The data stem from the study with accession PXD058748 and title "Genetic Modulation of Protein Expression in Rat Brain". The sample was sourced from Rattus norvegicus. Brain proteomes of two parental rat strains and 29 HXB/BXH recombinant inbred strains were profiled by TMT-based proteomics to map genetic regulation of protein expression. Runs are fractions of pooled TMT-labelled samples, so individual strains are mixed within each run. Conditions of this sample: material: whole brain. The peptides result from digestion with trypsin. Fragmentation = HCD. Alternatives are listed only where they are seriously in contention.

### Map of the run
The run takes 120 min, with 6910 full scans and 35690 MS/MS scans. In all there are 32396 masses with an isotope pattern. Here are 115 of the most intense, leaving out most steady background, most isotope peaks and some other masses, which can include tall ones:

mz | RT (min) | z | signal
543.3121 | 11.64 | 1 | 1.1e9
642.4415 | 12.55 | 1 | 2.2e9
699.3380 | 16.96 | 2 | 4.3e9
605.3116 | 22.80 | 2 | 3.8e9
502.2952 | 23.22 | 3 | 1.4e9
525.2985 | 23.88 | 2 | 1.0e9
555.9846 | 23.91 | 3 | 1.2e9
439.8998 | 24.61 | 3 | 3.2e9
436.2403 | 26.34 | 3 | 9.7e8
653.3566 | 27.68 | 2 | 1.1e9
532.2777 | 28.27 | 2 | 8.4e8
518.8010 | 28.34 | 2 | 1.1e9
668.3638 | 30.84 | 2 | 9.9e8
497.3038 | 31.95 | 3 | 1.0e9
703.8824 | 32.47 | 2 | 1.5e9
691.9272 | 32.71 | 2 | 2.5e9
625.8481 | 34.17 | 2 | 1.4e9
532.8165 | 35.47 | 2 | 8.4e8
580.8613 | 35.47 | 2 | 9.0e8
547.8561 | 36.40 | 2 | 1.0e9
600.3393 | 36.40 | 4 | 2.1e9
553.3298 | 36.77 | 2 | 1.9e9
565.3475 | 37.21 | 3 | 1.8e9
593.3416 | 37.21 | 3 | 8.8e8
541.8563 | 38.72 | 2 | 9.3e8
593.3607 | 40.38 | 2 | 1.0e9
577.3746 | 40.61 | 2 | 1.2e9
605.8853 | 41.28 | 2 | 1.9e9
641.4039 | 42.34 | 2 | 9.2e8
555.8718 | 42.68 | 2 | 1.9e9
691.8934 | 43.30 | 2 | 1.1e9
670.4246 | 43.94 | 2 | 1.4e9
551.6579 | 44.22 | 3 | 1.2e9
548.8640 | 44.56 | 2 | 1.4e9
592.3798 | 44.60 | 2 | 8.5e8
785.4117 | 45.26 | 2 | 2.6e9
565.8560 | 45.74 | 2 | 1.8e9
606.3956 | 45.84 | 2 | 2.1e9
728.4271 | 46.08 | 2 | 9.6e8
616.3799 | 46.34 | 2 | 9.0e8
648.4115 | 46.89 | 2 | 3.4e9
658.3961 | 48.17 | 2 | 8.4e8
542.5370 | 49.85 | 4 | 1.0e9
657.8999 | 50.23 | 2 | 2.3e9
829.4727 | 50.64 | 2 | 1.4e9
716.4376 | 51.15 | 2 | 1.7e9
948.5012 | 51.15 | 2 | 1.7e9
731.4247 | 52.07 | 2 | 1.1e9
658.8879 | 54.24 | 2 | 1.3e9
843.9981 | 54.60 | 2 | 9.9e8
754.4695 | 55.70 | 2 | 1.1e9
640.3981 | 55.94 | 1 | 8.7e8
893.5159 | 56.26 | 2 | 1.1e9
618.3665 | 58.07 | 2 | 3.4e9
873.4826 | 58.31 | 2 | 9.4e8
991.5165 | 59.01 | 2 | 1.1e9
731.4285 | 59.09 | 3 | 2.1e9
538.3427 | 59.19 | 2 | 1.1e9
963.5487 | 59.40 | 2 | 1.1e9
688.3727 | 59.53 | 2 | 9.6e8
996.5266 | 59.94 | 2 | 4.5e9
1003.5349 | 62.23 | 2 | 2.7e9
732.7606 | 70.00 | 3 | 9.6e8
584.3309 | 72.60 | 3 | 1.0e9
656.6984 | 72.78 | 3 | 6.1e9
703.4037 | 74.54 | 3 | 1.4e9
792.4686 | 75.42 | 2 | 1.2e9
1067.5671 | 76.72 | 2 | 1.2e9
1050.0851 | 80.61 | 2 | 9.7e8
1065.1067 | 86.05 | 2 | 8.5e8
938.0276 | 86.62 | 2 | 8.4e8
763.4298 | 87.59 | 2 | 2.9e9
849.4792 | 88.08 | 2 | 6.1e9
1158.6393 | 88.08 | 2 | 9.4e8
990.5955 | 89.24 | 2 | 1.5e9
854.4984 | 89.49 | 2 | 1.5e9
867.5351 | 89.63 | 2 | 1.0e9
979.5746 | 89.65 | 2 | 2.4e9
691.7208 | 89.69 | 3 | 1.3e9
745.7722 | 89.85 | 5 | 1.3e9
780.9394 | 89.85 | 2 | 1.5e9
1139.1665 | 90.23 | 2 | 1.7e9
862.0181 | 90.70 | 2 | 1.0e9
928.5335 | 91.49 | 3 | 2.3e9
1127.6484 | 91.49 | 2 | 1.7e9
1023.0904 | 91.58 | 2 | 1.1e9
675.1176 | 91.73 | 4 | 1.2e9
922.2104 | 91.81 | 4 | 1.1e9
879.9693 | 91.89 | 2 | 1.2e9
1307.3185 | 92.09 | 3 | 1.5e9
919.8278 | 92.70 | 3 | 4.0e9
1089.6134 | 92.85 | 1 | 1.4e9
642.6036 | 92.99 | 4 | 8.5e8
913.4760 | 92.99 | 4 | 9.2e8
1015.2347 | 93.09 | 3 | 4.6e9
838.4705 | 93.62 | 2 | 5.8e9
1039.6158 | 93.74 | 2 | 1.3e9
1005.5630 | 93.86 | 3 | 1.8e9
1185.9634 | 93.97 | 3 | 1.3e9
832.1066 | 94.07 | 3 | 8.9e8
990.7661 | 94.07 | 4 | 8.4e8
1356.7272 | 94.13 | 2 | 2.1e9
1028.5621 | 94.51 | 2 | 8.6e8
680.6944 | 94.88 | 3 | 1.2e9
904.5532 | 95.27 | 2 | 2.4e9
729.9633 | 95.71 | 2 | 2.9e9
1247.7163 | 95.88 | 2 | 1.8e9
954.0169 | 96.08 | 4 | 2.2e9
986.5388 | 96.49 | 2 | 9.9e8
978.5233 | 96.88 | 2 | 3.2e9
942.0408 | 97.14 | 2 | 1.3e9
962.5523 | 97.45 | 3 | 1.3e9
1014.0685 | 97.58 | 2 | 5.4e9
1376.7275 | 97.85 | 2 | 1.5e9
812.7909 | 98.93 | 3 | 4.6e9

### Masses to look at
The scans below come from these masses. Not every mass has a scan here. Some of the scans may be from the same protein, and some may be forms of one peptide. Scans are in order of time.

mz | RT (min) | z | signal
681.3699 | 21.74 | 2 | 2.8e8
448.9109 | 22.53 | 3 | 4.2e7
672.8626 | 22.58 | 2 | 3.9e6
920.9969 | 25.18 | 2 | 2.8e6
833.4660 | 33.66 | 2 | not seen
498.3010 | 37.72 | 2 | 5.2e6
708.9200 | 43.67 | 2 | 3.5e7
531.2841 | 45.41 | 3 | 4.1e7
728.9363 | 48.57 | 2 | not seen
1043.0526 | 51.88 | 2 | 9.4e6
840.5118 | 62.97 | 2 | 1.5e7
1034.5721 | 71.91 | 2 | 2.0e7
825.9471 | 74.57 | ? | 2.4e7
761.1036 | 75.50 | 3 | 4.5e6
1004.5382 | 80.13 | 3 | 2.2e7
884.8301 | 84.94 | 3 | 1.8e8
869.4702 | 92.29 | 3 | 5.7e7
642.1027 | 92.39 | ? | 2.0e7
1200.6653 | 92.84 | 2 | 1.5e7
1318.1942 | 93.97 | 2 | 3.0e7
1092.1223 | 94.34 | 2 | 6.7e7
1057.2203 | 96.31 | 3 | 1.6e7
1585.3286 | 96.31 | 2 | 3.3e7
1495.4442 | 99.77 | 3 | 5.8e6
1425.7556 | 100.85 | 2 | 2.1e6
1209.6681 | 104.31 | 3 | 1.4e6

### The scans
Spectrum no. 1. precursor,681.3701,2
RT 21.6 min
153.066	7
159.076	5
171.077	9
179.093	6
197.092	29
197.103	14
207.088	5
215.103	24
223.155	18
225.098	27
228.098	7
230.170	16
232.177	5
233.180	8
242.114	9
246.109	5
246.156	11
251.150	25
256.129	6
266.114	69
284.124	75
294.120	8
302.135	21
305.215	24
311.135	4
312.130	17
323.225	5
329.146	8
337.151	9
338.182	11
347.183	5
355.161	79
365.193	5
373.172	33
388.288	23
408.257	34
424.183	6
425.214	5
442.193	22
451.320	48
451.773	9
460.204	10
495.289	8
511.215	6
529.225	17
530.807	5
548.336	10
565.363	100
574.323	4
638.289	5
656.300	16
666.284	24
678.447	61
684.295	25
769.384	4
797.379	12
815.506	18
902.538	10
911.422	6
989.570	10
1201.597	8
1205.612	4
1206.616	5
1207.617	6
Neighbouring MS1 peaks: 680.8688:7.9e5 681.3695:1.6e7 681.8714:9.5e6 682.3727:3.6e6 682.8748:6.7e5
Marked peaks:
- y2, 565.363
- b4-H2O, 355.161
- b3-H2O, 284.124
- y3, 678.447
- y1, 451.320
- b4, 373.172
- b2-H2O, 197.092
- internal-SH, 225.098
- b7, 684.295
- internal-HL, 251.150
- whole tag, 305.215
- b7-H2O, 666.284
- b2, 215.103
- b5-H2O, 442.193
- b3, 302.135
- internal-HL-CO, 223.155
- y4, 815.506
- internal-SSH, 312.130
- b6-H2O, 529.225
- a7, 656.300
- internal-SH-CO, 197.103
- b8, 797.379
- internal-SHL, 338.182
- b5, 460.204
- y5, 902.538
- y6, 989.570
- y2-NH3, 548.336
- y5^2, 451.773
- y6^2, 495.289
- internal-SSH-H2O, 294.120
- internal-SAS-H2O, 228.098
- b9, 911.422
- internal-SA, 159.076
- internal-SSHL, 425.214
- y7^2, 530.807
- internal-HLN, 365.193
- internal-SH-H2O, 207.088
- internal-SAS, 246.109
- y8^2, 574.323
- a8, 769.384
First choice: (+42.01)-ATSASSHLNK(+304.21), almost certain, 99%
Source protein: Glutamine synthetase (Glul, P09606)

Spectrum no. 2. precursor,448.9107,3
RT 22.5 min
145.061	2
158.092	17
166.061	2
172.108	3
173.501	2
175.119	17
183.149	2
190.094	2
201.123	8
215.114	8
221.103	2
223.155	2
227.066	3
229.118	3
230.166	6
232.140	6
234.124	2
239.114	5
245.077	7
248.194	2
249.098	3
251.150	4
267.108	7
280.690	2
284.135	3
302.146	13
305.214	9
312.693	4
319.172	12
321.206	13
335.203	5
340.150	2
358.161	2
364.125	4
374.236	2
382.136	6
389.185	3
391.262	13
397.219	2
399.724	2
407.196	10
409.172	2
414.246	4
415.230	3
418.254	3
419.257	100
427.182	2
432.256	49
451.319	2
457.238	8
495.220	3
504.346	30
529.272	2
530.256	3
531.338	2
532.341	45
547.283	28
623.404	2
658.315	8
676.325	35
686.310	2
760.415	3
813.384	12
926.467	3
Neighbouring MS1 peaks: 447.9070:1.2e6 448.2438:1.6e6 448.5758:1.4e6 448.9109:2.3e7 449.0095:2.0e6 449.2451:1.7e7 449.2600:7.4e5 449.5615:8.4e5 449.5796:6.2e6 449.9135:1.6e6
Marked peaks:
- b1, 419.257
- y4, 432.256
- b2, 532.341
- y6, 676.325
- a2, 504.346
- y5, 547.283
- y1-NH3, 158.092
- y1, 175.119
- y3-NH3, 302.146
- a1, 391.262
- y3, 319.172
- y7, 813.384
- y7^2, 407.196
- whole tag, 305.214
- y2-NH3, 215.114
- y6-H2O, 658.315
- b5^2, 457.238
- internal-LS, 201.123
- internal-ED, 245.077
- internal-HE, 267.108
- y2, 232.140
- internal-HED, 382.136
- b3^2, 335.203
- internal-HE-CO, 239.114
- internal-LH, 251.150
- internal-HED-H2O, 364.125
- y4-H2O, 414.246
- internal-DL, 229.118
- internal-HE-H2O, 249.098
- y5-NH3, 530.256
- internal-LHED, 495.220
- y8, 926.467
- internal-ED-H2O, 227.066
- y4-NH3, 415.230
- internal-EDL, 358.161
- internal-LH-CO, 223.155
- b4^2, 399.724
- internal-EDL-H2O, 340.150
- internal-SG, 145.061
- y5-H2O, 529.272
First choice: (+304.21)-NLHEDLSGR, almost certain, 99%
Source protein: Protein phosphatase 1 regulatory subunit 21 (Ppp1r21, F1LYZ8)

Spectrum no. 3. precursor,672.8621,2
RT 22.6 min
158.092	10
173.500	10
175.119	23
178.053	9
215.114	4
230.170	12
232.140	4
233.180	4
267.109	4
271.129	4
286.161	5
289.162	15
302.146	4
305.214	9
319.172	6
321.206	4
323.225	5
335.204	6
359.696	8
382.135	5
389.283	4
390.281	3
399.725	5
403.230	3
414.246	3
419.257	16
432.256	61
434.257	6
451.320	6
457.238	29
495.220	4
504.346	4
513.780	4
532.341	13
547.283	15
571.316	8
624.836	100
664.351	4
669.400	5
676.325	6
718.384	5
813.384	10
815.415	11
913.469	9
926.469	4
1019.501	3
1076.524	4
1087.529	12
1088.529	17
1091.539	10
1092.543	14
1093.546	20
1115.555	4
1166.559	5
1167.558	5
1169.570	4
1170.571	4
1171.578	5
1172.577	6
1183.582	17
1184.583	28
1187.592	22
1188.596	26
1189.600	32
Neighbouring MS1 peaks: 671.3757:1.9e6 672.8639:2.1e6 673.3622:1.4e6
The same neutral mass as scan 2, in a different charge state and at about the same time. Recurring here: that scan's y1, y2, y3, y4, y5, y6, y7 and y8.
Marked peaks:
- y4, 432.256
- b5^2, 457.238
- y1, 175.119
- b1, 419.257
- y5, 547.283
- b2, 532.341
- y7, 813.384
- y1-NH3, 158.092
- whole tag, 305.214
- b5, 913.469
- y6, 676.325
- y3, 319.172
- b4^2, 399.725
- internal-HED, 382.135
- b3, 669.400
- a2, 504.346
- y8, 926.469
- prec-NH3^2, 664.351
- y2-NH3, 215.114
- internal-LHED, 495.220
- y3-NH3, 302.146
- b6^2, 513.780
- y2, 232.140
- y4-H2O, 414.246
First choice: (+304.21)-NLHEDLSGR, almost certain, 99%
Source protein: Protein phosphatase 1 regulatory subunit 21 (Ppp1r21, F1LYZ8)

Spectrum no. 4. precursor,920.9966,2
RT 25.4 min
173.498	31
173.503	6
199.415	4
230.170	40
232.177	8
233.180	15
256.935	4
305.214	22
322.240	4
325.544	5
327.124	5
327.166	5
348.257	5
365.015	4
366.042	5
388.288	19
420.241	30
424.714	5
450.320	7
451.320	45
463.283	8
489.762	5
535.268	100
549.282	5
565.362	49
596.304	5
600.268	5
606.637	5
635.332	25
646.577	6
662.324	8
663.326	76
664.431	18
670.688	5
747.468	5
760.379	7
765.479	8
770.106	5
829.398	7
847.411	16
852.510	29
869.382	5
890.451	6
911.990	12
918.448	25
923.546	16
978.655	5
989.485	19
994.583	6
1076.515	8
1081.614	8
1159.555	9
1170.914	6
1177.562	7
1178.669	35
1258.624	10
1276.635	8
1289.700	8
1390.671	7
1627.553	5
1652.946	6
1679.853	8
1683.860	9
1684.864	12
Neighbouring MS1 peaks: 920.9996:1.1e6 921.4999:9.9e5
Marked peaks:
- b2, 535.268
- b3, 663.326
- y2, 565.362
- y1, 451.320
- y9, 1178.669
- b1, 420.241
- y5, 852.510
- b6, 918.448
- a3, 635.332
- whole tag, 305.214
- b7, 989.485
- y3, 664.431
- b5, 847.411
- y6, 923.546
- prec-H2O^2, 911.990
- b10-H2O, 1258.624
- b9-H2O, 1159.555
- y10-NH3, 1289.700
- b10, 1276.635
- y4, 765.479
- y8, 1081.614
- b8, 1076.515
- b11, 1390.671
- b9, 1177.562
- b5-H2O, 829.398
- b4, 760.379
- y7, 994.583
- a6, 890.451
- internal-PSAA, 327.166
- y4-H2O, 747.468
First choice: (+304.21)-DDQPSAASTVNK(+304.21), almost certain, 99%
Source protein: Rho family-interacting cell polarization regulator 1 (Ripor1, Q4FZU8)

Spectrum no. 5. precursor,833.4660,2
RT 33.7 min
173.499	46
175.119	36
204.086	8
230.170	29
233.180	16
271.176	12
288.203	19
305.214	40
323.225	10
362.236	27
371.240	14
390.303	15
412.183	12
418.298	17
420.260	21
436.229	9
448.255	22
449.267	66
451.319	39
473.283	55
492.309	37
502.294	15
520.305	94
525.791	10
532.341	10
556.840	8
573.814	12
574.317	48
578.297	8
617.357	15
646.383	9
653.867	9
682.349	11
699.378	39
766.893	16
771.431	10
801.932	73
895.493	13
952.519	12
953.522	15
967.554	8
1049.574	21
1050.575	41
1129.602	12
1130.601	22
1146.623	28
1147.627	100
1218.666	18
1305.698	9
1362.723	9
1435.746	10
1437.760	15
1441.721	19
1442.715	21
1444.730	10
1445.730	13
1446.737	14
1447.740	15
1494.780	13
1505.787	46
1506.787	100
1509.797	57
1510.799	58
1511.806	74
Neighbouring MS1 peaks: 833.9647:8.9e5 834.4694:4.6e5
Marked peaks:
- b3, 520.305
- b2, 449.267
- y4, 473.283
- whole tag, 305.214
- y6, 699.378
- a3, 492.309
- y1, 175.119
- y11, 1146.623
- b1, 362.236
- y8^2, 448.255
- y10, 1049.574
- y2, 288.203
- b3-H2O, 502.294
- y9 M+1, 953.522
- b4, 617.357
- y8, 895.493
- y11-NH3, 1129.602
- y9, 952.519
- y11^2, 573.814
- y2-NH3, 271.176
- internal-PEGQ, 412.183
- y6-NH3, 682.349
- b6, 771.431
- b8, 967.554
First choice: (+304.21)-GSAPPGPVPEGQIR, almost certain, 99%
Source protein: Glutathione S-transferase omega-1 (Gsto1, Q9Z339)

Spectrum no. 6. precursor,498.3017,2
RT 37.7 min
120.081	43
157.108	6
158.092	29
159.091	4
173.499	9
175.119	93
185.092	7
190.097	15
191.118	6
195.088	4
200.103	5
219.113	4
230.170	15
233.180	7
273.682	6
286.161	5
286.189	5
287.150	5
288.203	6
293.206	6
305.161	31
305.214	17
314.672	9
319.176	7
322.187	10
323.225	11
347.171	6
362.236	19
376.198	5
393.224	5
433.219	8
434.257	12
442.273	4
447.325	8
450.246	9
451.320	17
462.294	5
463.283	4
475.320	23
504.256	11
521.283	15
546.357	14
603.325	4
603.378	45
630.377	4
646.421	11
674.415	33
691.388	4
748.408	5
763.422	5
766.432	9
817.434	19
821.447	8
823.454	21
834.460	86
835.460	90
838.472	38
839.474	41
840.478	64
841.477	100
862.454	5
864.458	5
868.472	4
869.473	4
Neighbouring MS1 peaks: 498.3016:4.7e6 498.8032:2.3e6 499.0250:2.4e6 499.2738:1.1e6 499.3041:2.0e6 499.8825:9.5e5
Marked peaks:
- y1, 175.119
- b4, 603.378
- imm. F, 120.081
- b5, 674.415
- y2-NH3, 305.161
- y1-NH3, 158.092
- b2, 475.320
- b1, 362.236
- whole tag, 305.214
- y5, 521.283
- b3, 546.357
- a5, 646.421
- y5-NH3, 504.256
- y2, 322.187
- y4, 450.246
- a2, 447.325
- y4-NH3, 433.219
- internal-AGAF, 347.171
- y1-H2O, 157.108
- internal-AGA, 200.103
- y3, 393.224
- y3-NH3, 376.198
First choice: (+304.21)-GLAGAFR, about even, 40% / (+304.21)-GLAGFAR, less likely, 35%

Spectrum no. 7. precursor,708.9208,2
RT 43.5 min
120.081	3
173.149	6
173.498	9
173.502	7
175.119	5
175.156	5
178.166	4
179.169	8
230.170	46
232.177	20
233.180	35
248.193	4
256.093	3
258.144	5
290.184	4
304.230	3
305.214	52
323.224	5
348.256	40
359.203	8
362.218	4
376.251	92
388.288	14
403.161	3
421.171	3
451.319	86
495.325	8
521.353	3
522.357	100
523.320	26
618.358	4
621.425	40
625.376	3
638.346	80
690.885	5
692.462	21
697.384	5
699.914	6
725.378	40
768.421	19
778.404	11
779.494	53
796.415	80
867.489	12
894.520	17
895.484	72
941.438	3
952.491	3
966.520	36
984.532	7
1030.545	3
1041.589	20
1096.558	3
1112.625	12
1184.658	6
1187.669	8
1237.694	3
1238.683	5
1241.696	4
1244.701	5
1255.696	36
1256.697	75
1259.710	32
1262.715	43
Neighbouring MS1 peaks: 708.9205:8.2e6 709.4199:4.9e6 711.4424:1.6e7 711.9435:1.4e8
Marked peaks:
- y2, 522.357
- b1, 376.251
- y1, 451.319
- b5, 796.415
- b3, 638.346
- b6, 895.484
- y5, 779.494
- whole tag, 305.214
- a1, 348.256
- y3, 621.425
- b4, 725.378
- b7, 966.520
- b2, 523.320
- y4, 692.462
- y7, 1041.589
- a5, 768.421
- y6, 894.520
- a6, 867.489
- b5-H2O, 778.404
- a2, 495.325
- prec-H2O^2, 699.914
- a4, 697.384
- internal-SAV, 258.144
- internal-FDSA, 421.171
- imm. F, 120.081
First choice: (+304.21)-AFDSAVAK(+304.21), almost certain, 99%
Source protein: MICOS complex subunit Mic60 (Immt, Q3KR86)

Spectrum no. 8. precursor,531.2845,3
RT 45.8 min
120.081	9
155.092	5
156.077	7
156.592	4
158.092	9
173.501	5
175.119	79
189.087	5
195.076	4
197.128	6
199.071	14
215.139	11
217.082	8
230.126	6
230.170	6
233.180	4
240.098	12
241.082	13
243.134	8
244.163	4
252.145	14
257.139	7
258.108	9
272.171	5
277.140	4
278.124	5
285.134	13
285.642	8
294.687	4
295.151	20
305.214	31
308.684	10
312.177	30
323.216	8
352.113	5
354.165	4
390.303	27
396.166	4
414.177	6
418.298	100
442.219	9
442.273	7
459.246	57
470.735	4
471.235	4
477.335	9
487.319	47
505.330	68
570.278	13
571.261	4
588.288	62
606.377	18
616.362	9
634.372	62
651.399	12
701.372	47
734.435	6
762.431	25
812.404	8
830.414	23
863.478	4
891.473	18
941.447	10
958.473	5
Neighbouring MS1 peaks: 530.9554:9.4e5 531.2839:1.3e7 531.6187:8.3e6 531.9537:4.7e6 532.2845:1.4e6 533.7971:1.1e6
Marked peaks:
- b1, 418.298
- y1, 175.119
- b2, 505.330
- y4, 588.288
- b3, 634.372
- y3, 459.246
- b2-H2O, 487.319
- y5, 701.372
- whole tag, 305.214
- y2, 312.177
- a1, 390.303
- b4, 762.431
- y6, 830.414
- y2-NH3, 295.151
- a3, 606.377
- b5, 891.473
- internal-SE-H2O, 199.071
- internal-FH, 285.134
- y4-H2O, 570.278
- internal-EQ-H2O, 240.098
- internal-EL-CO, 215.139
- y7-NH3, 941.447
- internal-EQ, 258.108
- imm. F, 120.081
- b3-H2O, 616.362
- y1-NH3, 158.092
- y3-NH3, 442.219
- a2, 477.335
- internal-EL, 243.134
- internal-SE, 217.082
- y6-H2O, 812.404
- y4-H2O^2, 285.642
- internal-FH-CO, 257.139
- internal-EFH, 414.177
- a4, 734.435
- y3^2, 230.126
- internal-SE-CO, 189.087
- y7, 958.473
- internal-EFH-H2O, 396.166
- a5, 863.478
- y4-NH3, 571.261
- y2^2, 156.592
- y7-H2O^2 M+1, 471.235
- y7-H2O^2, 470.735
First choice: (+304.21)-LSEQELEFHR, almost certain, 99%
Source protein: MICOS complex subunit Mic60 (Immt, Q3KR86)

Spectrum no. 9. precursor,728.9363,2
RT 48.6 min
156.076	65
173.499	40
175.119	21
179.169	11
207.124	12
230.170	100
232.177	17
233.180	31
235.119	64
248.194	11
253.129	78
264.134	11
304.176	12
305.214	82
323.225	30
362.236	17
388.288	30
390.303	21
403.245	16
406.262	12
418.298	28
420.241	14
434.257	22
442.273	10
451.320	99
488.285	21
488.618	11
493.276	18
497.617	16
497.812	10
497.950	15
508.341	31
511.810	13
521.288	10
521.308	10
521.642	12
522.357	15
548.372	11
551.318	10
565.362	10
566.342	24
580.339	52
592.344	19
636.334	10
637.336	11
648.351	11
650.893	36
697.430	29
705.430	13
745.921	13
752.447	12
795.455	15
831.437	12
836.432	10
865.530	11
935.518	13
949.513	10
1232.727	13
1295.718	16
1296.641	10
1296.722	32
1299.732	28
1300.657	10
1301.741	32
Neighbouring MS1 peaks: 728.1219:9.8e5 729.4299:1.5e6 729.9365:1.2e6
Marked peaks:
- y1, 451.320
- whole tag, 305.214
- b3, 592.344
- b2, 493.276
- b1, 362.236
- y2, 522.357
- b4, 705.430
- b6, 935.518
- y4, 752.447
- y5, 865.530
First choice: (+304.21)-GMVITEAK(+304.21), highly likely, 90%
Source protein: Golgin subfamily A member 4 (Golga4, Q5U4E6)

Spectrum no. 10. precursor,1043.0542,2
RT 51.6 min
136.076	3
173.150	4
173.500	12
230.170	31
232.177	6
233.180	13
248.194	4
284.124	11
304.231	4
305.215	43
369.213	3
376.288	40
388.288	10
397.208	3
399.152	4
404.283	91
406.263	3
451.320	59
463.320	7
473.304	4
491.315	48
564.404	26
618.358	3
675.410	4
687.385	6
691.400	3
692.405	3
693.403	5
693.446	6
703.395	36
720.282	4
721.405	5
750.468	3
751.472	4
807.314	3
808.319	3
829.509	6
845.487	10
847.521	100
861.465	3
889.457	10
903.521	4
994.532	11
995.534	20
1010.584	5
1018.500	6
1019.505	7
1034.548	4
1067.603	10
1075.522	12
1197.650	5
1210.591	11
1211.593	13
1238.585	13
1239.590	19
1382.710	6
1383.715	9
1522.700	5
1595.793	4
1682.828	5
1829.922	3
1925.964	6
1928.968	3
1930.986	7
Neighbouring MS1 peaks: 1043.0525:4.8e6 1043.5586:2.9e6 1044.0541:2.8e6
Marked peaks:
- y5, 847.521
- b1, 404.283
- y1, 451.320
- b2, 491.315
- whole tag, 305.215
- a1, 376.288
- b4, 703.395
- y2, 564.404
- b9 M+1, 1239.590
- a9 M+1, 1211.593
- b9, 1238.585
- b8, 1075.522
- a9, 1210.591
- internal-PGE, 284.124
- y7, 1067.603
- b6, 889.457
- y10 M+1, 1383.715
- a2, 463.320
- b7 M+1, 1019.505
- b7, 1018.500
- y10, 1382.710
- y5-H2O, 829.509
- y3, 693.446
- y6, 1010.584
- b2-H2O, 473.304
- internal-PDGE, 399.152
- prec-NH3^2, 1034.548
- y4, 750.468
- imm. Y, 136.076
- internal-PGEL, 397.208
- a6, 861.465
First choice: (+304.21)-VSPDGEEGYPGELK(+304.21), almost certain, 99%
Source protein: Galactose mutarotase (Galm, Q66HG4)

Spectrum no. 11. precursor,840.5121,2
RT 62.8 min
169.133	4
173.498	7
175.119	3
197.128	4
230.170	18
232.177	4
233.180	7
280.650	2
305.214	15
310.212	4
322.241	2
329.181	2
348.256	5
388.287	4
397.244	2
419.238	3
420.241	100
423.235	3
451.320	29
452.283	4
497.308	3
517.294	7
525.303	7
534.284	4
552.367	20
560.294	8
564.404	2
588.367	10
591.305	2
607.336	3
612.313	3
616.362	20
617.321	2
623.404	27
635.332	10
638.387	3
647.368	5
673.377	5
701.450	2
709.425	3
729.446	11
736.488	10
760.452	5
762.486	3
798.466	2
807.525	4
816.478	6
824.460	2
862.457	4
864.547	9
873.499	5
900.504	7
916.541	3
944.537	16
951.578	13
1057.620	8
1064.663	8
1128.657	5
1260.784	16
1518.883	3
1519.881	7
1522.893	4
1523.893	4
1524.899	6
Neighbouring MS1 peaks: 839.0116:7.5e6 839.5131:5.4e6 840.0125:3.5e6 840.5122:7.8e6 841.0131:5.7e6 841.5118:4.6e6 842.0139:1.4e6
Marked peaks:
- b1, 420.241
- y1, 451.320
- y3, 623.404
- y2, 552.367
- b3, 616.362
- y10, 1260.784
- b7, 944.537
- whole tag, 305.214
- y7, 951.578
- b4, 729.446
- a3, 588.367
- y4, 736.488
- y6, 864.547
- b8, 1057.620
- y8, 1064.663
- b2, 517.294
- internal-PVLSGA, 525.303
- b5, 816.478
- b9, 1128.657
- b6, 873.499
- internal-PV, 197.128
- y5, 807.525
- internal-PV-CO, 169.133
- internal-PVL, 310.212
- a7, 916.541
- internal-PVLS, 397.244
- internal-LSGA, 329.181
- a4, 701.450
- b5-H2O, 798.466
First choice: (+304.21)-DPVLSGAIATK(+304.21), almost certain, 99%
Source protein: Choline/ethanolamine kinase (Chkb, O54783)

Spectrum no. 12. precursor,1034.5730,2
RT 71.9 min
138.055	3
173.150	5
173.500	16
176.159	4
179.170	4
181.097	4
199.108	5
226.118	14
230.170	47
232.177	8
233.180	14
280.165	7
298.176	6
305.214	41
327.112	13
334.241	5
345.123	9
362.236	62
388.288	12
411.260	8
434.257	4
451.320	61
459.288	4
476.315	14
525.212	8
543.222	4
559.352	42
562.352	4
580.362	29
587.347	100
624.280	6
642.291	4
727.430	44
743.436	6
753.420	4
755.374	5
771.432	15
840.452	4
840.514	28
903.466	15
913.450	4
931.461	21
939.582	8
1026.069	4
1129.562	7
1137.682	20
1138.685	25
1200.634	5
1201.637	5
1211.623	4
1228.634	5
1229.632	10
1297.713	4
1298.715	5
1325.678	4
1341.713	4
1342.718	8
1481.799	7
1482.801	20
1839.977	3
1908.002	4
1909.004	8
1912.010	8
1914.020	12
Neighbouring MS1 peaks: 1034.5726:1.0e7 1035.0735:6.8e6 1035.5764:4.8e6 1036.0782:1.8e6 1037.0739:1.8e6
Marked peaks:
- b3, 587.347
- b1, 362.236
- y1, 451.320
- y3, 727.430
- a3, 559.352
- whole tag, 305.214
- y2, 580.362
- y4, 840.514
- y7 M+1, 1138.685
- b6, 931.461
- y7, 1137.682
- b5, 771.432
- a6, 903.466
- internal-PQ, 226.118
- internal-PSC(+57.02)-H2O, 327.112
- internal-PSC(+57.02), 345.123
- y5, 939.582
- internal-PTVL, 411.260
- y10, 1481.799
- b8, 1129.562
- internal-PTV-H2O, 280.165
- internal-PTV, 298.176
- a5, 743.436
- a1, 334.241
- b9, 1228.634
- a9 M+1, 1201.637
- a9, 1200.634
- internal-PT, 199.108
- y8 M+1, 1298.715
- internal-PSC(+57.02)PTV, 642.291
- b10, 1341.713
- b5-H2O, 753.420
- internal-PSC(+57.02)PT, 543.222
- b6-H2O, 913.450
- y8, 1297.713
- b2, 459.288
- internal-PT-H2O, 181.097
- y2-H2O, 562.352
First choice: (+304.21)-GPQPSC(+57.02)PTVLFEK(+304.21), almost certain, 99%
Source protein: Microtubule-associated protein 1S (Map1s, P0C5W1)

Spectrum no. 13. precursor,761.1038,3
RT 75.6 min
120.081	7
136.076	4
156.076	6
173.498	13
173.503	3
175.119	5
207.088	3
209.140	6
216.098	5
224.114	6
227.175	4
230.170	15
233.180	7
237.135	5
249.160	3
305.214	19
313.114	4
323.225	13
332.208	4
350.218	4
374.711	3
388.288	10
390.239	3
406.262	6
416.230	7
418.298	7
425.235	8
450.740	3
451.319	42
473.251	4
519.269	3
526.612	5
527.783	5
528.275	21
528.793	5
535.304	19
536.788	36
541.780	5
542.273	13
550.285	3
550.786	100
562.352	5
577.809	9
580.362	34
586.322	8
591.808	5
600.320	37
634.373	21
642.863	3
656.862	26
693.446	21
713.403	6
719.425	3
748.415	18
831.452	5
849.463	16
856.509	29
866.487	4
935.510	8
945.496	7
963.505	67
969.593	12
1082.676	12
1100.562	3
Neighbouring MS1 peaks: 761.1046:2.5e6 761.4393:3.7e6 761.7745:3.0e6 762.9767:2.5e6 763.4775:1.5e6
Marked peaks:
- b7^2, 550.786
- b6, 963.505
- y1, 451.319
- b8^2, 600.320
- y2, 580.362
- y4, 856.509
- b9^2, 656.862
- b3, 634.373
- y3, 693.446
- whole tag, 305.214
- b2, 535.304
- b4, 748.415
- b5, 849.463
- b7-NH3^2, 542.273
- y6, 1082.676
- y5, 969.593
- a6, 935.510
- b6-H2O, 945.496
- b10^2, 713.403
- b1, 406.262
- internal-HV-CO, 209.140
- b8-NH3^2, 591.808
- internal-HV, 237.135
- internal-NT, 216.098
- b7-H2O^2, 541.780
- y2-H2O, 562.352
- b5-H2O, 831.452
- imm. Y, 136.076
- internal-LI, 227.175
- internal-HVL, 350.218
- internal-LIY, 390.239
- b7, 1100.562
First choice: (+304.21)-TEVNTNHVLIYIEK(+304.21), almost certain, 99%
Source protein: Alpha-1-macroglobulin (A1m, Q63041)

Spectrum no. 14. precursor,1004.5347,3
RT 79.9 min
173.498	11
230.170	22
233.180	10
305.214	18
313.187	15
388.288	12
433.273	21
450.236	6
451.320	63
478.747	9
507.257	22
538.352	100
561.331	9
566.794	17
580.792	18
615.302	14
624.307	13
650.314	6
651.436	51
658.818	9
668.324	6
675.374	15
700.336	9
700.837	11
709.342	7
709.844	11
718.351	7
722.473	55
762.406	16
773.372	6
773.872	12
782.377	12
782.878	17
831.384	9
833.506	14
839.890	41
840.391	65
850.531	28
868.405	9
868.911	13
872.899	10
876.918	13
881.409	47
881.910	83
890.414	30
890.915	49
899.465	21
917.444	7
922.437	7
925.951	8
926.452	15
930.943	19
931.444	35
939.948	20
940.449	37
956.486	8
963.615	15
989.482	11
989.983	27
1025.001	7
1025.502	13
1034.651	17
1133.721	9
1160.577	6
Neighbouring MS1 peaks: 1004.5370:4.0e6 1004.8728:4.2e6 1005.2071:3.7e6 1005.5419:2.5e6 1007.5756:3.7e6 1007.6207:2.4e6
Marked peaks:
- y2, 538.352
- b14-H2O^2 M+1, 881.910
- b13^2 M+1, 840.391
- y1, 451.320
- y4, 722.473
- y3, 651.436
- b14^2 M+1, 890.915
- b14-H2O^2, 881.409
- b13^2, 839.890
- b15^2 M+1, 940.449
- b15-H2O^2 M+1, 931.444
- b14^2, 890.414
- y5, 850.531
- b7^2, 507.257
- b1, 433.273
- b5, 899.465
- b15^2, 939.948
- b15-H2O^2, 930.943
- whole tag, 305.214
- b8^2, 580.792
- y7, 1034.651
- b12^2 M+1, 782.878
- b4, 762.406
- b3, 675.374
- y6, 963.615
- internal-ALQ, 313.187
- y5-NH3, 833.506
- b9-H2O^2, 615.302
- b9^2, 624.307
- b17^2 M+1, 1025.502
- b12^2, 782.377
- b16^2, 989.482
- b11-H2O^2 M+1, 709.844
- b6^2, 478.747
- b2, 561.331
- b13-NH3^2, 831.384
- b10-H2O^2, 658.818
- y8, 1133.721
- b6, 956.486
- b11-H2O^2, 709.342
- b17^2, 1025.001
- b11^2, 718.351
- b12-H2O^2, 773.372
- b5^2, 450.236
- b8, 1160.577
First choice: (+304.21)-QQNSHGGFSSTQDTVVALQALSK(+304.21), almost certain, 99%
Source protein: Alpha-1-macroglobulin (A1m, Q63041)

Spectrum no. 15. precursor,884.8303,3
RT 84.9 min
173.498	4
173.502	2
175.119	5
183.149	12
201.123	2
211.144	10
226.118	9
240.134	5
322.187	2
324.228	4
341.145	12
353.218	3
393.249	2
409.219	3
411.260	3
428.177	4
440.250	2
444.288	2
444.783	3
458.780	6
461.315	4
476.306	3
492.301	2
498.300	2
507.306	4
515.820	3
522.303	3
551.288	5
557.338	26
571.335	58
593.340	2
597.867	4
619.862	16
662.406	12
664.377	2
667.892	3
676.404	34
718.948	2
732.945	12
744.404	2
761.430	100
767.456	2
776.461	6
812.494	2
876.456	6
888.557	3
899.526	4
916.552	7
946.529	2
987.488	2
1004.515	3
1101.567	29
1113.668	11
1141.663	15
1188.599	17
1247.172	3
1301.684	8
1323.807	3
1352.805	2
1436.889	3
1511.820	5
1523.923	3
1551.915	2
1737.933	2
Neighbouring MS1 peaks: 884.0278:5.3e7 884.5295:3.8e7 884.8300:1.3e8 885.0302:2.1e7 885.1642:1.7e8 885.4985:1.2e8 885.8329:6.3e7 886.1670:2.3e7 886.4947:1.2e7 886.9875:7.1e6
Marked peaks:
- y7, 761.430
- b8^2, 571.335
- b10^2, 676.404
- y10, 1101.567
- y11, 1188.599
- b9^2, 619.862
- b8, 1141.663
- b11^2, 732.945
- internal-PL-CO, 183.149
- internal-PQD, 341.145
- a8, 1113.668
- internal-PL, 211.144
- internal-PQ, 226.118
- y12, 1301.684
- b6, 916.552
- b12^2, 776.461
- y8, 876.456
- b6^2, 458.780
- y1, 175.119
- internal-PAA, 240.134
- y10^2, 551.288
- y14, 1511.820
- b1, 461.315
- b6-NH3, 899.526
- b7^2, 507.306
- internal-SPQD, 428.177
- internal-PLL, 324.228
- y3, 409.219
- a6, 888.557
- internal-PLLS, 411.260
- b10-NH3^2, 667.892
- a12, 1523.923
- y9, 1004.515
- internal-PAAL, 353.218
- y4, 522.303
- y7-NH3, 744.404
- b15^2, 946.529
- b12-H2O^2, 767.456
- b12, 1551.915
- b5-NH3, 812.494
- y5, 593.340
- b7-H2O^2, 498.300
- internal-PAALS, 440.250
- y9-NH3, 987.488
- y6, 664.377
- internal-LS, 201.123
- y2, 322.187
First choice: (+304.21)-RPGTLSPQPLLSPQDPAALSFR, almost certain, 99%
Source protein: Purkinje cell protein 2 (Pcp2, A0A8I5ZW35)

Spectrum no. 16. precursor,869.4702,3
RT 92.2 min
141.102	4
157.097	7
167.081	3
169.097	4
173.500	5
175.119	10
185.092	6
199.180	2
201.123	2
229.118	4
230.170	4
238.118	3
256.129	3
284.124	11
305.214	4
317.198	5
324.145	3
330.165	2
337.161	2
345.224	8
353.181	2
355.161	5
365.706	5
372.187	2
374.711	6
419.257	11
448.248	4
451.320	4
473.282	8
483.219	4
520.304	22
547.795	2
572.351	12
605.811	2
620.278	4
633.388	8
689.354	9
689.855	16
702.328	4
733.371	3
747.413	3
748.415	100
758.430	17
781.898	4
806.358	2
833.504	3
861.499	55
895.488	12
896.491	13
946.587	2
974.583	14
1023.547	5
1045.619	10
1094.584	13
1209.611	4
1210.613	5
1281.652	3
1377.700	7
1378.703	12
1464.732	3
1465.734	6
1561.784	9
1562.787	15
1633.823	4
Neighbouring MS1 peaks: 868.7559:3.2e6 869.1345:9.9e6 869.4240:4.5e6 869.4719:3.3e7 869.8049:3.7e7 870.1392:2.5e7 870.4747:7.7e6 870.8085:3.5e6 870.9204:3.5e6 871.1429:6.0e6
Marked peaks:
- b4, 748.415
- b5, 861.499
- b2, 520.304
- y6, 758.430
- y14 M+1, 1562.787
- b6, 974.583
- y9, 1094.584
- y7 M+1, 896.491
- y7, 895.488
- y5, 572.351
- internal-PAD, 284.124
- b1, 419.257
- y1, 175.119
- b7, 1045.619
- y14, 1561.784
- y12^2, 689.354
- y4, 473.282
- b3, 633.388
- y3, 345.224
- y12, 1377.700
- internal-PS-CO, 157.097
- internal-PS, 185.092
- internal-PADA, 355.161
- y10 M+1, 1210.613
- y8, 1023.547
- internal-AP-CO, 141.102
- y7^2, 448.248
- internal-PADAQ, 483.219
- internal-LD, 229.118
- whole tag, 305.214
- internal-AP, 169.097
- y10, 1209.611
- internal-PADAQH, 620.278
- internal-HW, 324.145
- internal-APS, 256.129
- a5, 833.504
- internal-APS-H2O, 238.118
- y13, 1464.732
- internal-PS-H2O, 167.081
- a6, 946.587
- internal-TLD, 330.165
- internal-AQH, 337.161
- internal-LD-CO, 201.123
- y9^2, 547.795
- internal-APSP, 353.181
First choice: (+304.21)-NTLDLIAPSPADAQHWVQGLR, almost certain, 99%
Source protein: Phosphoinositide phospholipase C (Plcd1, A0A8I5Y0I7)

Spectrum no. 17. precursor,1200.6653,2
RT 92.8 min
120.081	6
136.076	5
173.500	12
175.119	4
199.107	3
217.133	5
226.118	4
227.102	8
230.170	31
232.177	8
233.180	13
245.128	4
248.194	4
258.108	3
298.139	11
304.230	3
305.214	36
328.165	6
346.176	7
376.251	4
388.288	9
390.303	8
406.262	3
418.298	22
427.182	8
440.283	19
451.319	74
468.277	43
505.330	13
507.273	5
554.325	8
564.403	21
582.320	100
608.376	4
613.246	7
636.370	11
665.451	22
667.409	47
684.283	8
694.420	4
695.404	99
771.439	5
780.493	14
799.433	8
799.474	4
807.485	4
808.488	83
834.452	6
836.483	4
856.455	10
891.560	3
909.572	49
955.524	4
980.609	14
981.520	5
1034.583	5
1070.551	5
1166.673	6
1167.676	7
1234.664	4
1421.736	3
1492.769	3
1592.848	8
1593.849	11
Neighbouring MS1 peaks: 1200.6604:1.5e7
Marked peaks:
- b2, 582.320
- b3, 695.404
- b4, 808.488
- y1, 451.319
- y5, 909.572
- a3, 667.409
- b1, 468.277
- whole tag, 305.214
- y3, 665.451
- y2, 564.403
- a1, 440.283
- y6, 980.609
- a4, 780.493
- y12 M+1, 1593.849
- internal-PEA, 298.139
- internal-PEAE, 427.182
- internal-PE, 227.102
- a2, 554.325
- y12, 1592.848
- internal-PEAEGE, 613.246
- internal-PFT, 346.176
- y8 M+1, 1167.676
- imm. F, 120.081
- y8, 1166.673
- internal-PFT-H2O, 328.165
- b6, 1034.583
- imm. Y, 136.076
- internal-PF-CO, 217.133
- internal-PF, 245.128
- b8, 1234.664
- internal-PE-CO, 199.107
- internal-AEG, 258.108
- y5-H2O, 891.560
First choice: (+304.21)-YNILPEAEGEAPFTLK(+304.21), almost certain, 99%
Source protein: Alpha-1-macroglobulin (A1m, Q63041)

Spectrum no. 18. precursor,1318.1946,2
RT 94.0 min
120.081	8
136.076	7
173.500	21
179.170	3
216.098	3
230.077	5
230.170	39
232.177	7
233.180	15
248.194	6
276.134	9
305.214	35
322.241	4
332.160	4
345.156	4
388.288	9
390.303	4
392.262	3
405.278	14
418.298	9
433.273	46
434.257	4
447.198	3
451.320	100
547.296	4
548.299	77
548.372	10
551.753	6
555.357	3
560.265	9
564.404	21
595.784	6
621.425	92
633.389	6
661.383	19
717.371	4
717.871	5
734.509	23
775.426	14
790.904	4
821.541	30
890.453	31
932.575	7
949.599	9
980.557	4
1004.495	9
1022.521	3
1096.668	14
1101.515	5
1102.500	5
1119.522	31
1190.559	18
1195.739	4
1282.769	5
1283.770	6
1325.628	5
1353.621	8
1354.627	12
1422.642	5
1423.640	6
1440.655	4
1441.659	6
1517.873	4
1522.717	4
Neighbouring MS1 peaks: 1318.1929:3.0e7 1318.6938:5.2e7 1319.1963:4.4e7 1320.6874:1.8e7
Marked peaks:
- y1, 451.320
- y3, 621.425
- b2, 548.299
- b1, 433.273
- whole tag, 305.214
- b5, 890.453
- b7, 1119.522
- y5, 821.541
- y4, 734.509
- y2, 564.404
- b3, 661.383
- b8, 1190.559
- b4, 775.426
- y7, 1096.668
- a1, 405.278
- b9 M+1, 1354.627
- y6, 949.599
- b6, 1004.495
- internal-FQ, 276.134
- imm. F, 120.081
- b9, 1353.621
- y6-NH3, 932.575
- imm. Y, 136.076
- b10 M+1, 1441.659
- y9 M+1, 1283.770
- b10-NH3, 1423.640
- a3, 633.389
- b7-NH3, 1102.500
- y9, 1282.769
- a9, 1325.628
- b10-H2O, 1422.642
- internal-ND, 230.077
- b7-H2O, 1101.515
- b10, 1440.655
- y8, 1195.739
- internal-QS, 216.098
First choice: (+304.21)-QDLNDNDAYSVFQSIGLK(+304.21), almost certain, 99%
Source protein: Alpha-1-macroglobulin (A1m, Q63041)

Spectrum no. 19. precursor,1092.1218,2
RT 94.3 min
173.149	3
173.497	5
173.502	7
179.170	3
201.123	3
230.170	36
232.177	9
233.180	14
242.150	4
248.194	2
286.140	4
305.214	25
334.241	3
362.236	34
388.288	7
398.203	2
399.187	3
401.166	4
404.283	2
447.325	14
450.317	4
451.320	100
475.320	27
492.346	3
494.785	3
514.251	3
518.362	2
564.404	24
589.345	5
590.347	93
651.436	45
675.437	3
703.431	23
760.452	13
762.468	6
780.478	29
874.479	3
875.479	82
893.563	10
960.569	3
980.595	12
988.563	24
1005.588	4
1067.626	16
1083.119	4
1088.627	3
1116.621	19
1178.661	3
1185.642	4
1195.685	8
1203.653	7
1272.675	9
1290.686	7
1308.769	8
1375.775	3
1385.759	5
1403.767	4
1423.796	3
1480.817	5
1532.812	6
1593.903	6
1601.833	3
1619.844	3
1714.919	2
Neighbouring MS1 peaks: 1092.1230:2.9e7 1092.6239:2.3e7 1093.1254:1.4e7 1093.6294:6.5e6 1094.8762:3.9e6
Marked peaks:
- y1, 451.320
- b3, 590.347
- b6, 875.479
- y3, 651.436
- b1, 362.236
- y4, 780.478
- b2, 475.320
- whole tag, 305.214
- b7, 988.563
- y2, 564.404
- b4, 703.431
- b8, 1116.621
- y7, 1067.626
- a2, 447.325
- b5, 760.452
- y6, 980.595
- y5, 893.563
- b10-H2O, 1272.675
- y9, 1308.769
- y8, 1195.685
- b10, 1290.686
- b9, 1203.653
- y12, 1593.903
- b12, 1532.812
- y4-H2O, 762.468
- y11, 1480.817
- b11-H2O, 1385.759
- y8-H2O^2, 589.345
- internal-DLG, 286.140
- internal-IQ, 242.150
- b9-H2O, 1185.642
- prec-H2O^2, 1083.119
- b11, 1403.767
- internal-DLGD, 401.166
- a4, 675.437
- internal-SI, 201.123
- b13, 1619.844
- a11, 1375.775
- a8, 1088.627
- y8-NH3, 1178.661
- a1, 334.241
- b13-H2O, 1601.833
- a7, 960.569
- y10, 1423.796
- b14-H2O, 1714.919
First choice: (+304.21)-GIDLGDIQSSIESIK(+304.21), almost certain, 99%
Source protein: Oxysterol-binding protein (Osbpl8, A0A0G2JXN8)

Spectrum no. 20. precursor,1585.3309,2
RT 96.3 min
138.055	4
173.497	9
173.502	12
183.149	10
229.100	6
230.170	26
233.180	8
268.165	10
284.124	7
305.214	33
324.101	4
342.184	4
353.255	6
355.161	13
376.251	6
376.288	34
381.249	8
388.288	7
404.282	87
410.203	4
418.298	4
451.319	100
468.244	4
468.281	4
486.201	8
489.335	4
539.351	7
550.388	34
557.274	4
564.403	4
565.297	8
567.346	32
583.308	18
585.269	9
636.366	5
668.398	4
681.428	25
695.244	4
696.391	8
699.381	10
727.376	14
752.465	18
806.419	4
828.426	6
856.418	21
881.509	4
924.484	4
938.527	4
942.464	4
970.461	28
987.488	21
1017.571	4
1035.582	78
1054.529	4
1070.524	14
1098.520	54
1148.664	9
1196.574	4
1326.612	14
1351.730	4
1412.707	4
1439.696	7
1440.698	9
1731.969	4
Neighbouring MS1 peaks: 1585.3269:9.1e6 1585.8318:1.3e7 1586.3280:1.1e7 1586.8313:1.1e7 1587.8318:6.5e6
Marked peaks:
- y1, 451.319
- b1, 404.282
- y7, 1035.582
- b6, 1098.520
- y2, 550.388
- a1, 376.288
- whole tag, 305.214
- b2, 567.346
- b5, 970.461
- y3, 681.428
- b4, 856.418
- y4, 752.465
- internal-PIGLSD, 583.308
- a6, 1070.524
- b8, 1326.612
- b3, 727.376
- internal-PGEA, 355.161
- a3, 699.381
- internal-PIG, 268.165
- y8, 1148.664
- internal-PGEAMV, 585.269
- b9 M+1, 1440.698
- internal-PGEAM, 486.201
- internal-LPIG, 381.249
- b9, 1439.696
- internal-PGE, 284.124
- a2, 539.351
- internal-PM, 229.100
- a4, 828.426
- a5, 942.464
- y7-H2O, 1017.571
- internal-YC(+57.02), 324.101
- internal-PML, 342.184
- internal-PIGLS, 468.281
- y5, 881.509
- y6, 938.527
First choice: (+304.21)-VYC(+57.02)ENQPMLPIGLSDIPGEAMVK(+304.21), almost certain, 99%
Source protein: Casein kinase II subunit beta (Csnk2b, P67874)

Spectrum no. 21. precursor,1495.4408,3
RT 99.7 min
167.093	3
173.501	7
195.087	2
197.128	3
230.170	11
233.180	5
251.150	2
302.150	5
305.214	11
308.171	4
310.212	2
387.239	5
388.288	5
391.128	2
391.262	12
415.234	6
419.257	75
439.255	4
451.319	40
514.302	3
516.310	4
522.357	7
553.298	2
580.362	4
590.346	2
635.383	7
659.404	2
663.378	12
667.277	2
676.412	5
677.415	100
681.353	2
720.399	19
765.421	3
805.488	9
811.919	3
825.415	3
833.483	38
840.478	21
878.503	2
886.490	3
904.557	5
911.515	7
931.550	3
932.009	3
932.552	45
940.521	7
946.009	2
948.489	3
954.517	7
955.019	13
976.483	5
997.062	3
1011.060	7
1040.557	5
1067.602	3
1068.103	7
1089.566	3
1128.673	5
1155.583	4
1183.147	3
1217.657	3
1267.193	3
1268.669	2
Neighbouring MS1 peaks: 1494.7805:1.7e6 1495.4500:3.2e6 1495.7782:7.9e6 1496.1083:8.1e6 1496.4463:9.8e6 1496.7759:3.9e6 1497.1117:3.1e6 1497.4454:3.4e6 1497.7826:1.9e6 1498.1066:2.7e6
Marked peaks:
- y3, 677.415
- b1, 419.257
- b6, 932.552
- y1, 451.319
- b5, 833.483
- y4, 840.478
- b4, 720.399
- b15^2 M+1, 955.019
- b3, 663.378
- a1, 391.262
- whole tag, 305.214
- a5, 805.488
- b15^2, 954.517
- b17^2 M+1, 1068.103
- y5, 911.515
- a3, 635.383
- b16^2, 1011.060
- internal-PFGL, 415.234
- a6, 904.557
- b8, 1128.673
- internal-PFG, 302.150
- y6, 1040.557
- y2, 580.362
- y7, 1155.583
- internal-GHL, 308.171
- b2, 516.310
- internal-PVLE, 439.255
- internal-PFGLV, 514.302
- internal-VP, 197.128
- b17^2, 1067.602
- b21-NH3^2, 1267.193
- b20-NH3^2, 1217.657
- internal-GH-CO, 167.093
- internal-TC(+57.02)E, 391.128
- y8, 1268.669
- internal-PVLEN, 553.298
- y3-H2O, 659.404
- internal-GH, 195.087
- internal-LVP, 310.212
- b15-NH3^2, 946.009
- internal-HL, 251.150
First choice: (+304.21)-NPFGLVPVLENTQGHLITESVITC(+57.02)EYLDEAYPEK(+304.21), almost certain, 99%
Source protein: Glutathione S-transferase omega-1 (Gsto1, Q9Z339)

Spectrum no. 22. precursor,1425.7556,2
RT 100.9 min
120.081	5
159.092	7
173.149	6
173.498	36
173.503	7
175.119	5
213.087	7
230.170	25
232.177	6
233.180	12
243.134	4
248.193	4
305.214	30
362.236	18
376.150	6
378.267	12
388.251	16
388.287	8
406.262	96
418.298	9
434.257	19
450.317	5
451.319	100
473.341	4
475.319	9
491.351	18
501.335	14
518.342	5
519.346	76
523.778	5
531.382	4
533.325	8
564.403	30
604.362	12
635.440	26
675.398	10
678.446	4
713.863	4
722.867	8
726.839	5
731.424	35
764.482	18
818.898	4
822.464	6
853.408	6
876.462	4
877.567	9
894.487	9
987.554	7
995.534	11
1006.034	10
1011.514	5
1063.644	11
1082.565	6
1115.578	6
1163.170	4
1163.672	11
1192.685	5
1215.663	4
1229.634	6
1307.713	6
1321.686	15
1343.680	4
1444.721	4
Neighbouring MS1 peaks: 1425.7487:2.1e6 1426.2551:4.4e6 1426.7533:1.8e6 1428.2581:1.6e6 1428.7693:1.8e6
Marked peaks:
- y1, 451.319
- b1, 406.262
- b2, 519.346
- b4, 731.424
- whole tag, 305.214
- y2, 564.403
- y3, 635.440
- a2, 491.351
- y4, 764.482
- b2-H2O, 501.335
- a1, 378.267
- b6, 995.534
- y6, 1063.644
- y5, 877.567
- b5, 894.487
- imm. W, 159.092
- internal-PD, 213.087
- internal-PDY, 376.150
- y8, 1307.713
- b8, 1229.634
- b7, 1082.565
- imm. F, 120.081
- y7, 1192.685
- b10, 1444.721
- b9, 1343.680
- internal-LE, 243.134
First choice: (+304.21)-TIPDYTSFNTVDEWLEAIK(+304.21), almost certain, 99%
Source protein: receptor protein-tyrosine kinase (Ephb2, F1MAJ0)

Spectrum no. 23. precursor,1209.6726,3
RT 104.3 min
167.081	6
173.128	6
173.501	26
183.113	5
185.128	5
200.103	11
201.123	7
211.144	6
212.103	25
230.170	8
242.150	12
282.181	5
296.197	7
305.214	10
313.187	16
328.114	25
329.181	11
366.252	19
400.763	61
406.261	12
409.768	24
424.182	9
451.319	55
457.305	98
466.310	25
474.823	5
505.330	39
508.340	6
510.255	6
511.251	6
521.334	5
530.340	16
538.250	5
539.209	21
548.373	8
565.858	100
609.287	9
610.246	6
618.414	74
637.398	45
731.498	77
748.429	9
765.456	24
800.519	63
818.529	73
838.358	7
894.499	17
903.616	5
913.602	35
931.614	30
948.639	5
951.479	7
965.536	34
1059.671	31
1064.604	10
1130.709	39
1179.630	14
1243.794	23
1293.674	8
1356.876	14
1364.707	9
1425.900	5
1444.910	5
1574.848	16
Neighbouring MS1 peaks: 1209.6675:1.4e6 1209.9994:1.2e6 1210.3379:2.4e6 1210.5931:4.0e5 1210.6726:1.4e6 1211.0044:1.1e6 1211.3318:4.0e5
Marked peaks:
- b4, 731.498
- b3, 618.414
- b5, 818.529
- b5-H2O, 800.519
- y1, 451.319
- y2, 637.398
- b8, 1130.709
- b2, 505.330
- b6-H2O, 913.602
- y5, 965.536
- b7, 1059.671
- b6, 931.614
- internal-PN, 212.103
- internal-PDD, 328.114
- y3, 765.456
- b9, 1243.794
- internal-PNPDD, 539.209
- y4, 894.499
- y11, 1574.848
- internal-IQA, 313.187
- b10, 1356.876
- y7, 1179.630
- internal-IQ, 242.150
- b1, 406.261
- internal-SIQ, 329.181
- internal-QA, 200.103
- y6, 1064.604
- whole tag, 305.214
- internal-PDDPLA, 609.287
- internal-PNPD, 424.182
- y3-NH3, 748.429
- y9, 1364.707
- y8, 1293.674
- internal-LS, 201.123
- y14^2, 951.479
- internal-PL, 211.144
- internal-PLAND, 511.251
- internal-LS-CO, 173.128
- b11-H2O, 1425.900
- internal-PDDPL, 538.250
- a6, 903.616
- internal-LS-H2O, 183.113
- internal-PLA, 282.181
- internal-AL, 185.128
First choice: (+304.21)-TVLLSIQALLSAPNPDDPLANDVAEQWK(+304.21), almost certain, 99%
Source protein: Ubiquitin-conjugating enzyme E2 N (Ube2n, Q9EQX9)

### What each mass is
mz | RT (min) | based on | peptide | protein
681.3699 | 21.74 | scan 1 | (+42.01)-ATSASSHLNK(+304.21) | Glul
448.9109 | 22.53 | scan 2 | (+304.21)-NLHEDLSGR | Ppp1r21
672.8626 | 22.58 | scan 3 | (+304.21)-NLHEDLSGR | Ppp1r21
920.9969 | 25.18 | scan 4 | (+304.21)-DDQPSAASTVNK(+304.21) | Ripor1
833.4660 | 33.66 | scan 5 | (+304.21)-GSAPPGPVPEGQIR | Gsto1
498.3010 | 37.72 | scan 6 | (+304.21)-GLAGAFR (only a guess) | -
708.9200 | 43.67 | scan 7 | (+304.21)-AFDSAVAK(+304.21) | Immt
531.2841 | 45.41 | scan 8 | (+304.21)-LSEQELEFHR | Immt
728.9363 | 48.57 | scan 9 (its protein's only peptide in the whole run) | (+304.21)-GMVITEAK(+304.21) | Golga4 (rests on one peptide)
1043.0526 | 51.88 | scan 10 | (+304.21)-VSPDGEEGYPGELK(+304.21) | Galm
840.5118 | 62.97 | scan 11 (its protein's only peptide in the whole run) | (+304.21)-DPVLSGAIATK(+304.21) | Chkb (rests on one peptide)
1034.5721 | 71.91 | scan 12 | (+304.21)-GPQPSC(+57.02)PTVLFEK(+304.21) | Map1s
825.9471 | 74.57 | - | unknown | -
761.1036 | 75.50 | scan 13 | (+304.21)-TEVNTNHVLIYIEK(+304.21) | A1m
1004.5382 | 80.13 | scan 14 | (+304.21)-QQNSHGGFSSTQDTVVALQALSK(+304.21) | A1m
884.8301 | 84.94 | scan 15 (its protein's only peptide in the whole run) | (+304.21)-RPGTLSPQPLLSPQDPAALSFR | Pcp2 (rests on one peptide)
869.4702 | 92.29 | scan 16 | (+304.21)-NTLDLIAPSPADAQHWVQGLR | Plcd1
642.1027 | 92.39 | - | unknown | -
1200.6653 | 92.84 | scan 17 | (+304.21)-YNILPEAEGEAPFTLK(+304.21) | A1m
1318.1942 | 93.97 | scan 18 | (+304.21)-QDLNDNDAYSVFQSIGLK(+304.21) | A1m
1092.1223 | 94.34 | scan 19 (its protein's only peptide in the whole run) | (+304.21)-GIDLGDIQSSIESIK(+304.21) | Osbpl8 (rests on one peptide)
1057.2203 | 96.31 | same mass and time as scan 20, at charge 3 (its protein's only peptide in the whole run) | (+304.21)-VYC(+57.02)ENQPMLPIGLSDIPGEAMVK(+304.21) | Csnk2b (rests on one peptide)
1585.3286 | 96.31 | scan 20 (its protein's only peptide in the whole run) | (+304.21)-VYC(+57.02)ENQPMLPIGLSDIPGEAMVK(+304.21) | Csnk2b (rests on one peptide)
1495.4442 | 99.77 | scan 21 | (+304.21)-NPFGLVPVLENTQGHLITESVITC(+57.02)EYLDEAYPEK(+304.21) | Gsto1
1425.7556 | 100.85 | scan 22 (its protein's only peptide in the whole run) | (+304.21)-TIPDYTSFNTVDEWLEAIK(+304.21) | Ephb2 (rests on one peptide)
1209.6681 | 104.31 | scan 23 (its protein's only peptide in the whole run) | (+304.21)-TVLLSIQALLSAPNPDDPLANDVAEQWK(+304.21) | Ube2n (rests on one peptide)

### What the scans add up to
- Scans 5 and 21: 2 peptides of Glutathione S-transferase omega-1 (Gsto1, Q9Z339). These scans cover residues 12-25 and 67-100 of its 241 residues.
- Scans 7 and 8: 2 peptides of MICOS complex subunit Mic60 (Immt, Q3KR86). These scans cover residues 396-403 and 469-478 of its 609 residues.
- Scans 13, 14, 17 and 18: 4 peptides of Alpha-1-macroglobulin (A1m, Q63041). These scans cover residues 659-676, 1264-1286, 1353-1368 and 1432-1445 of its 1500 residues.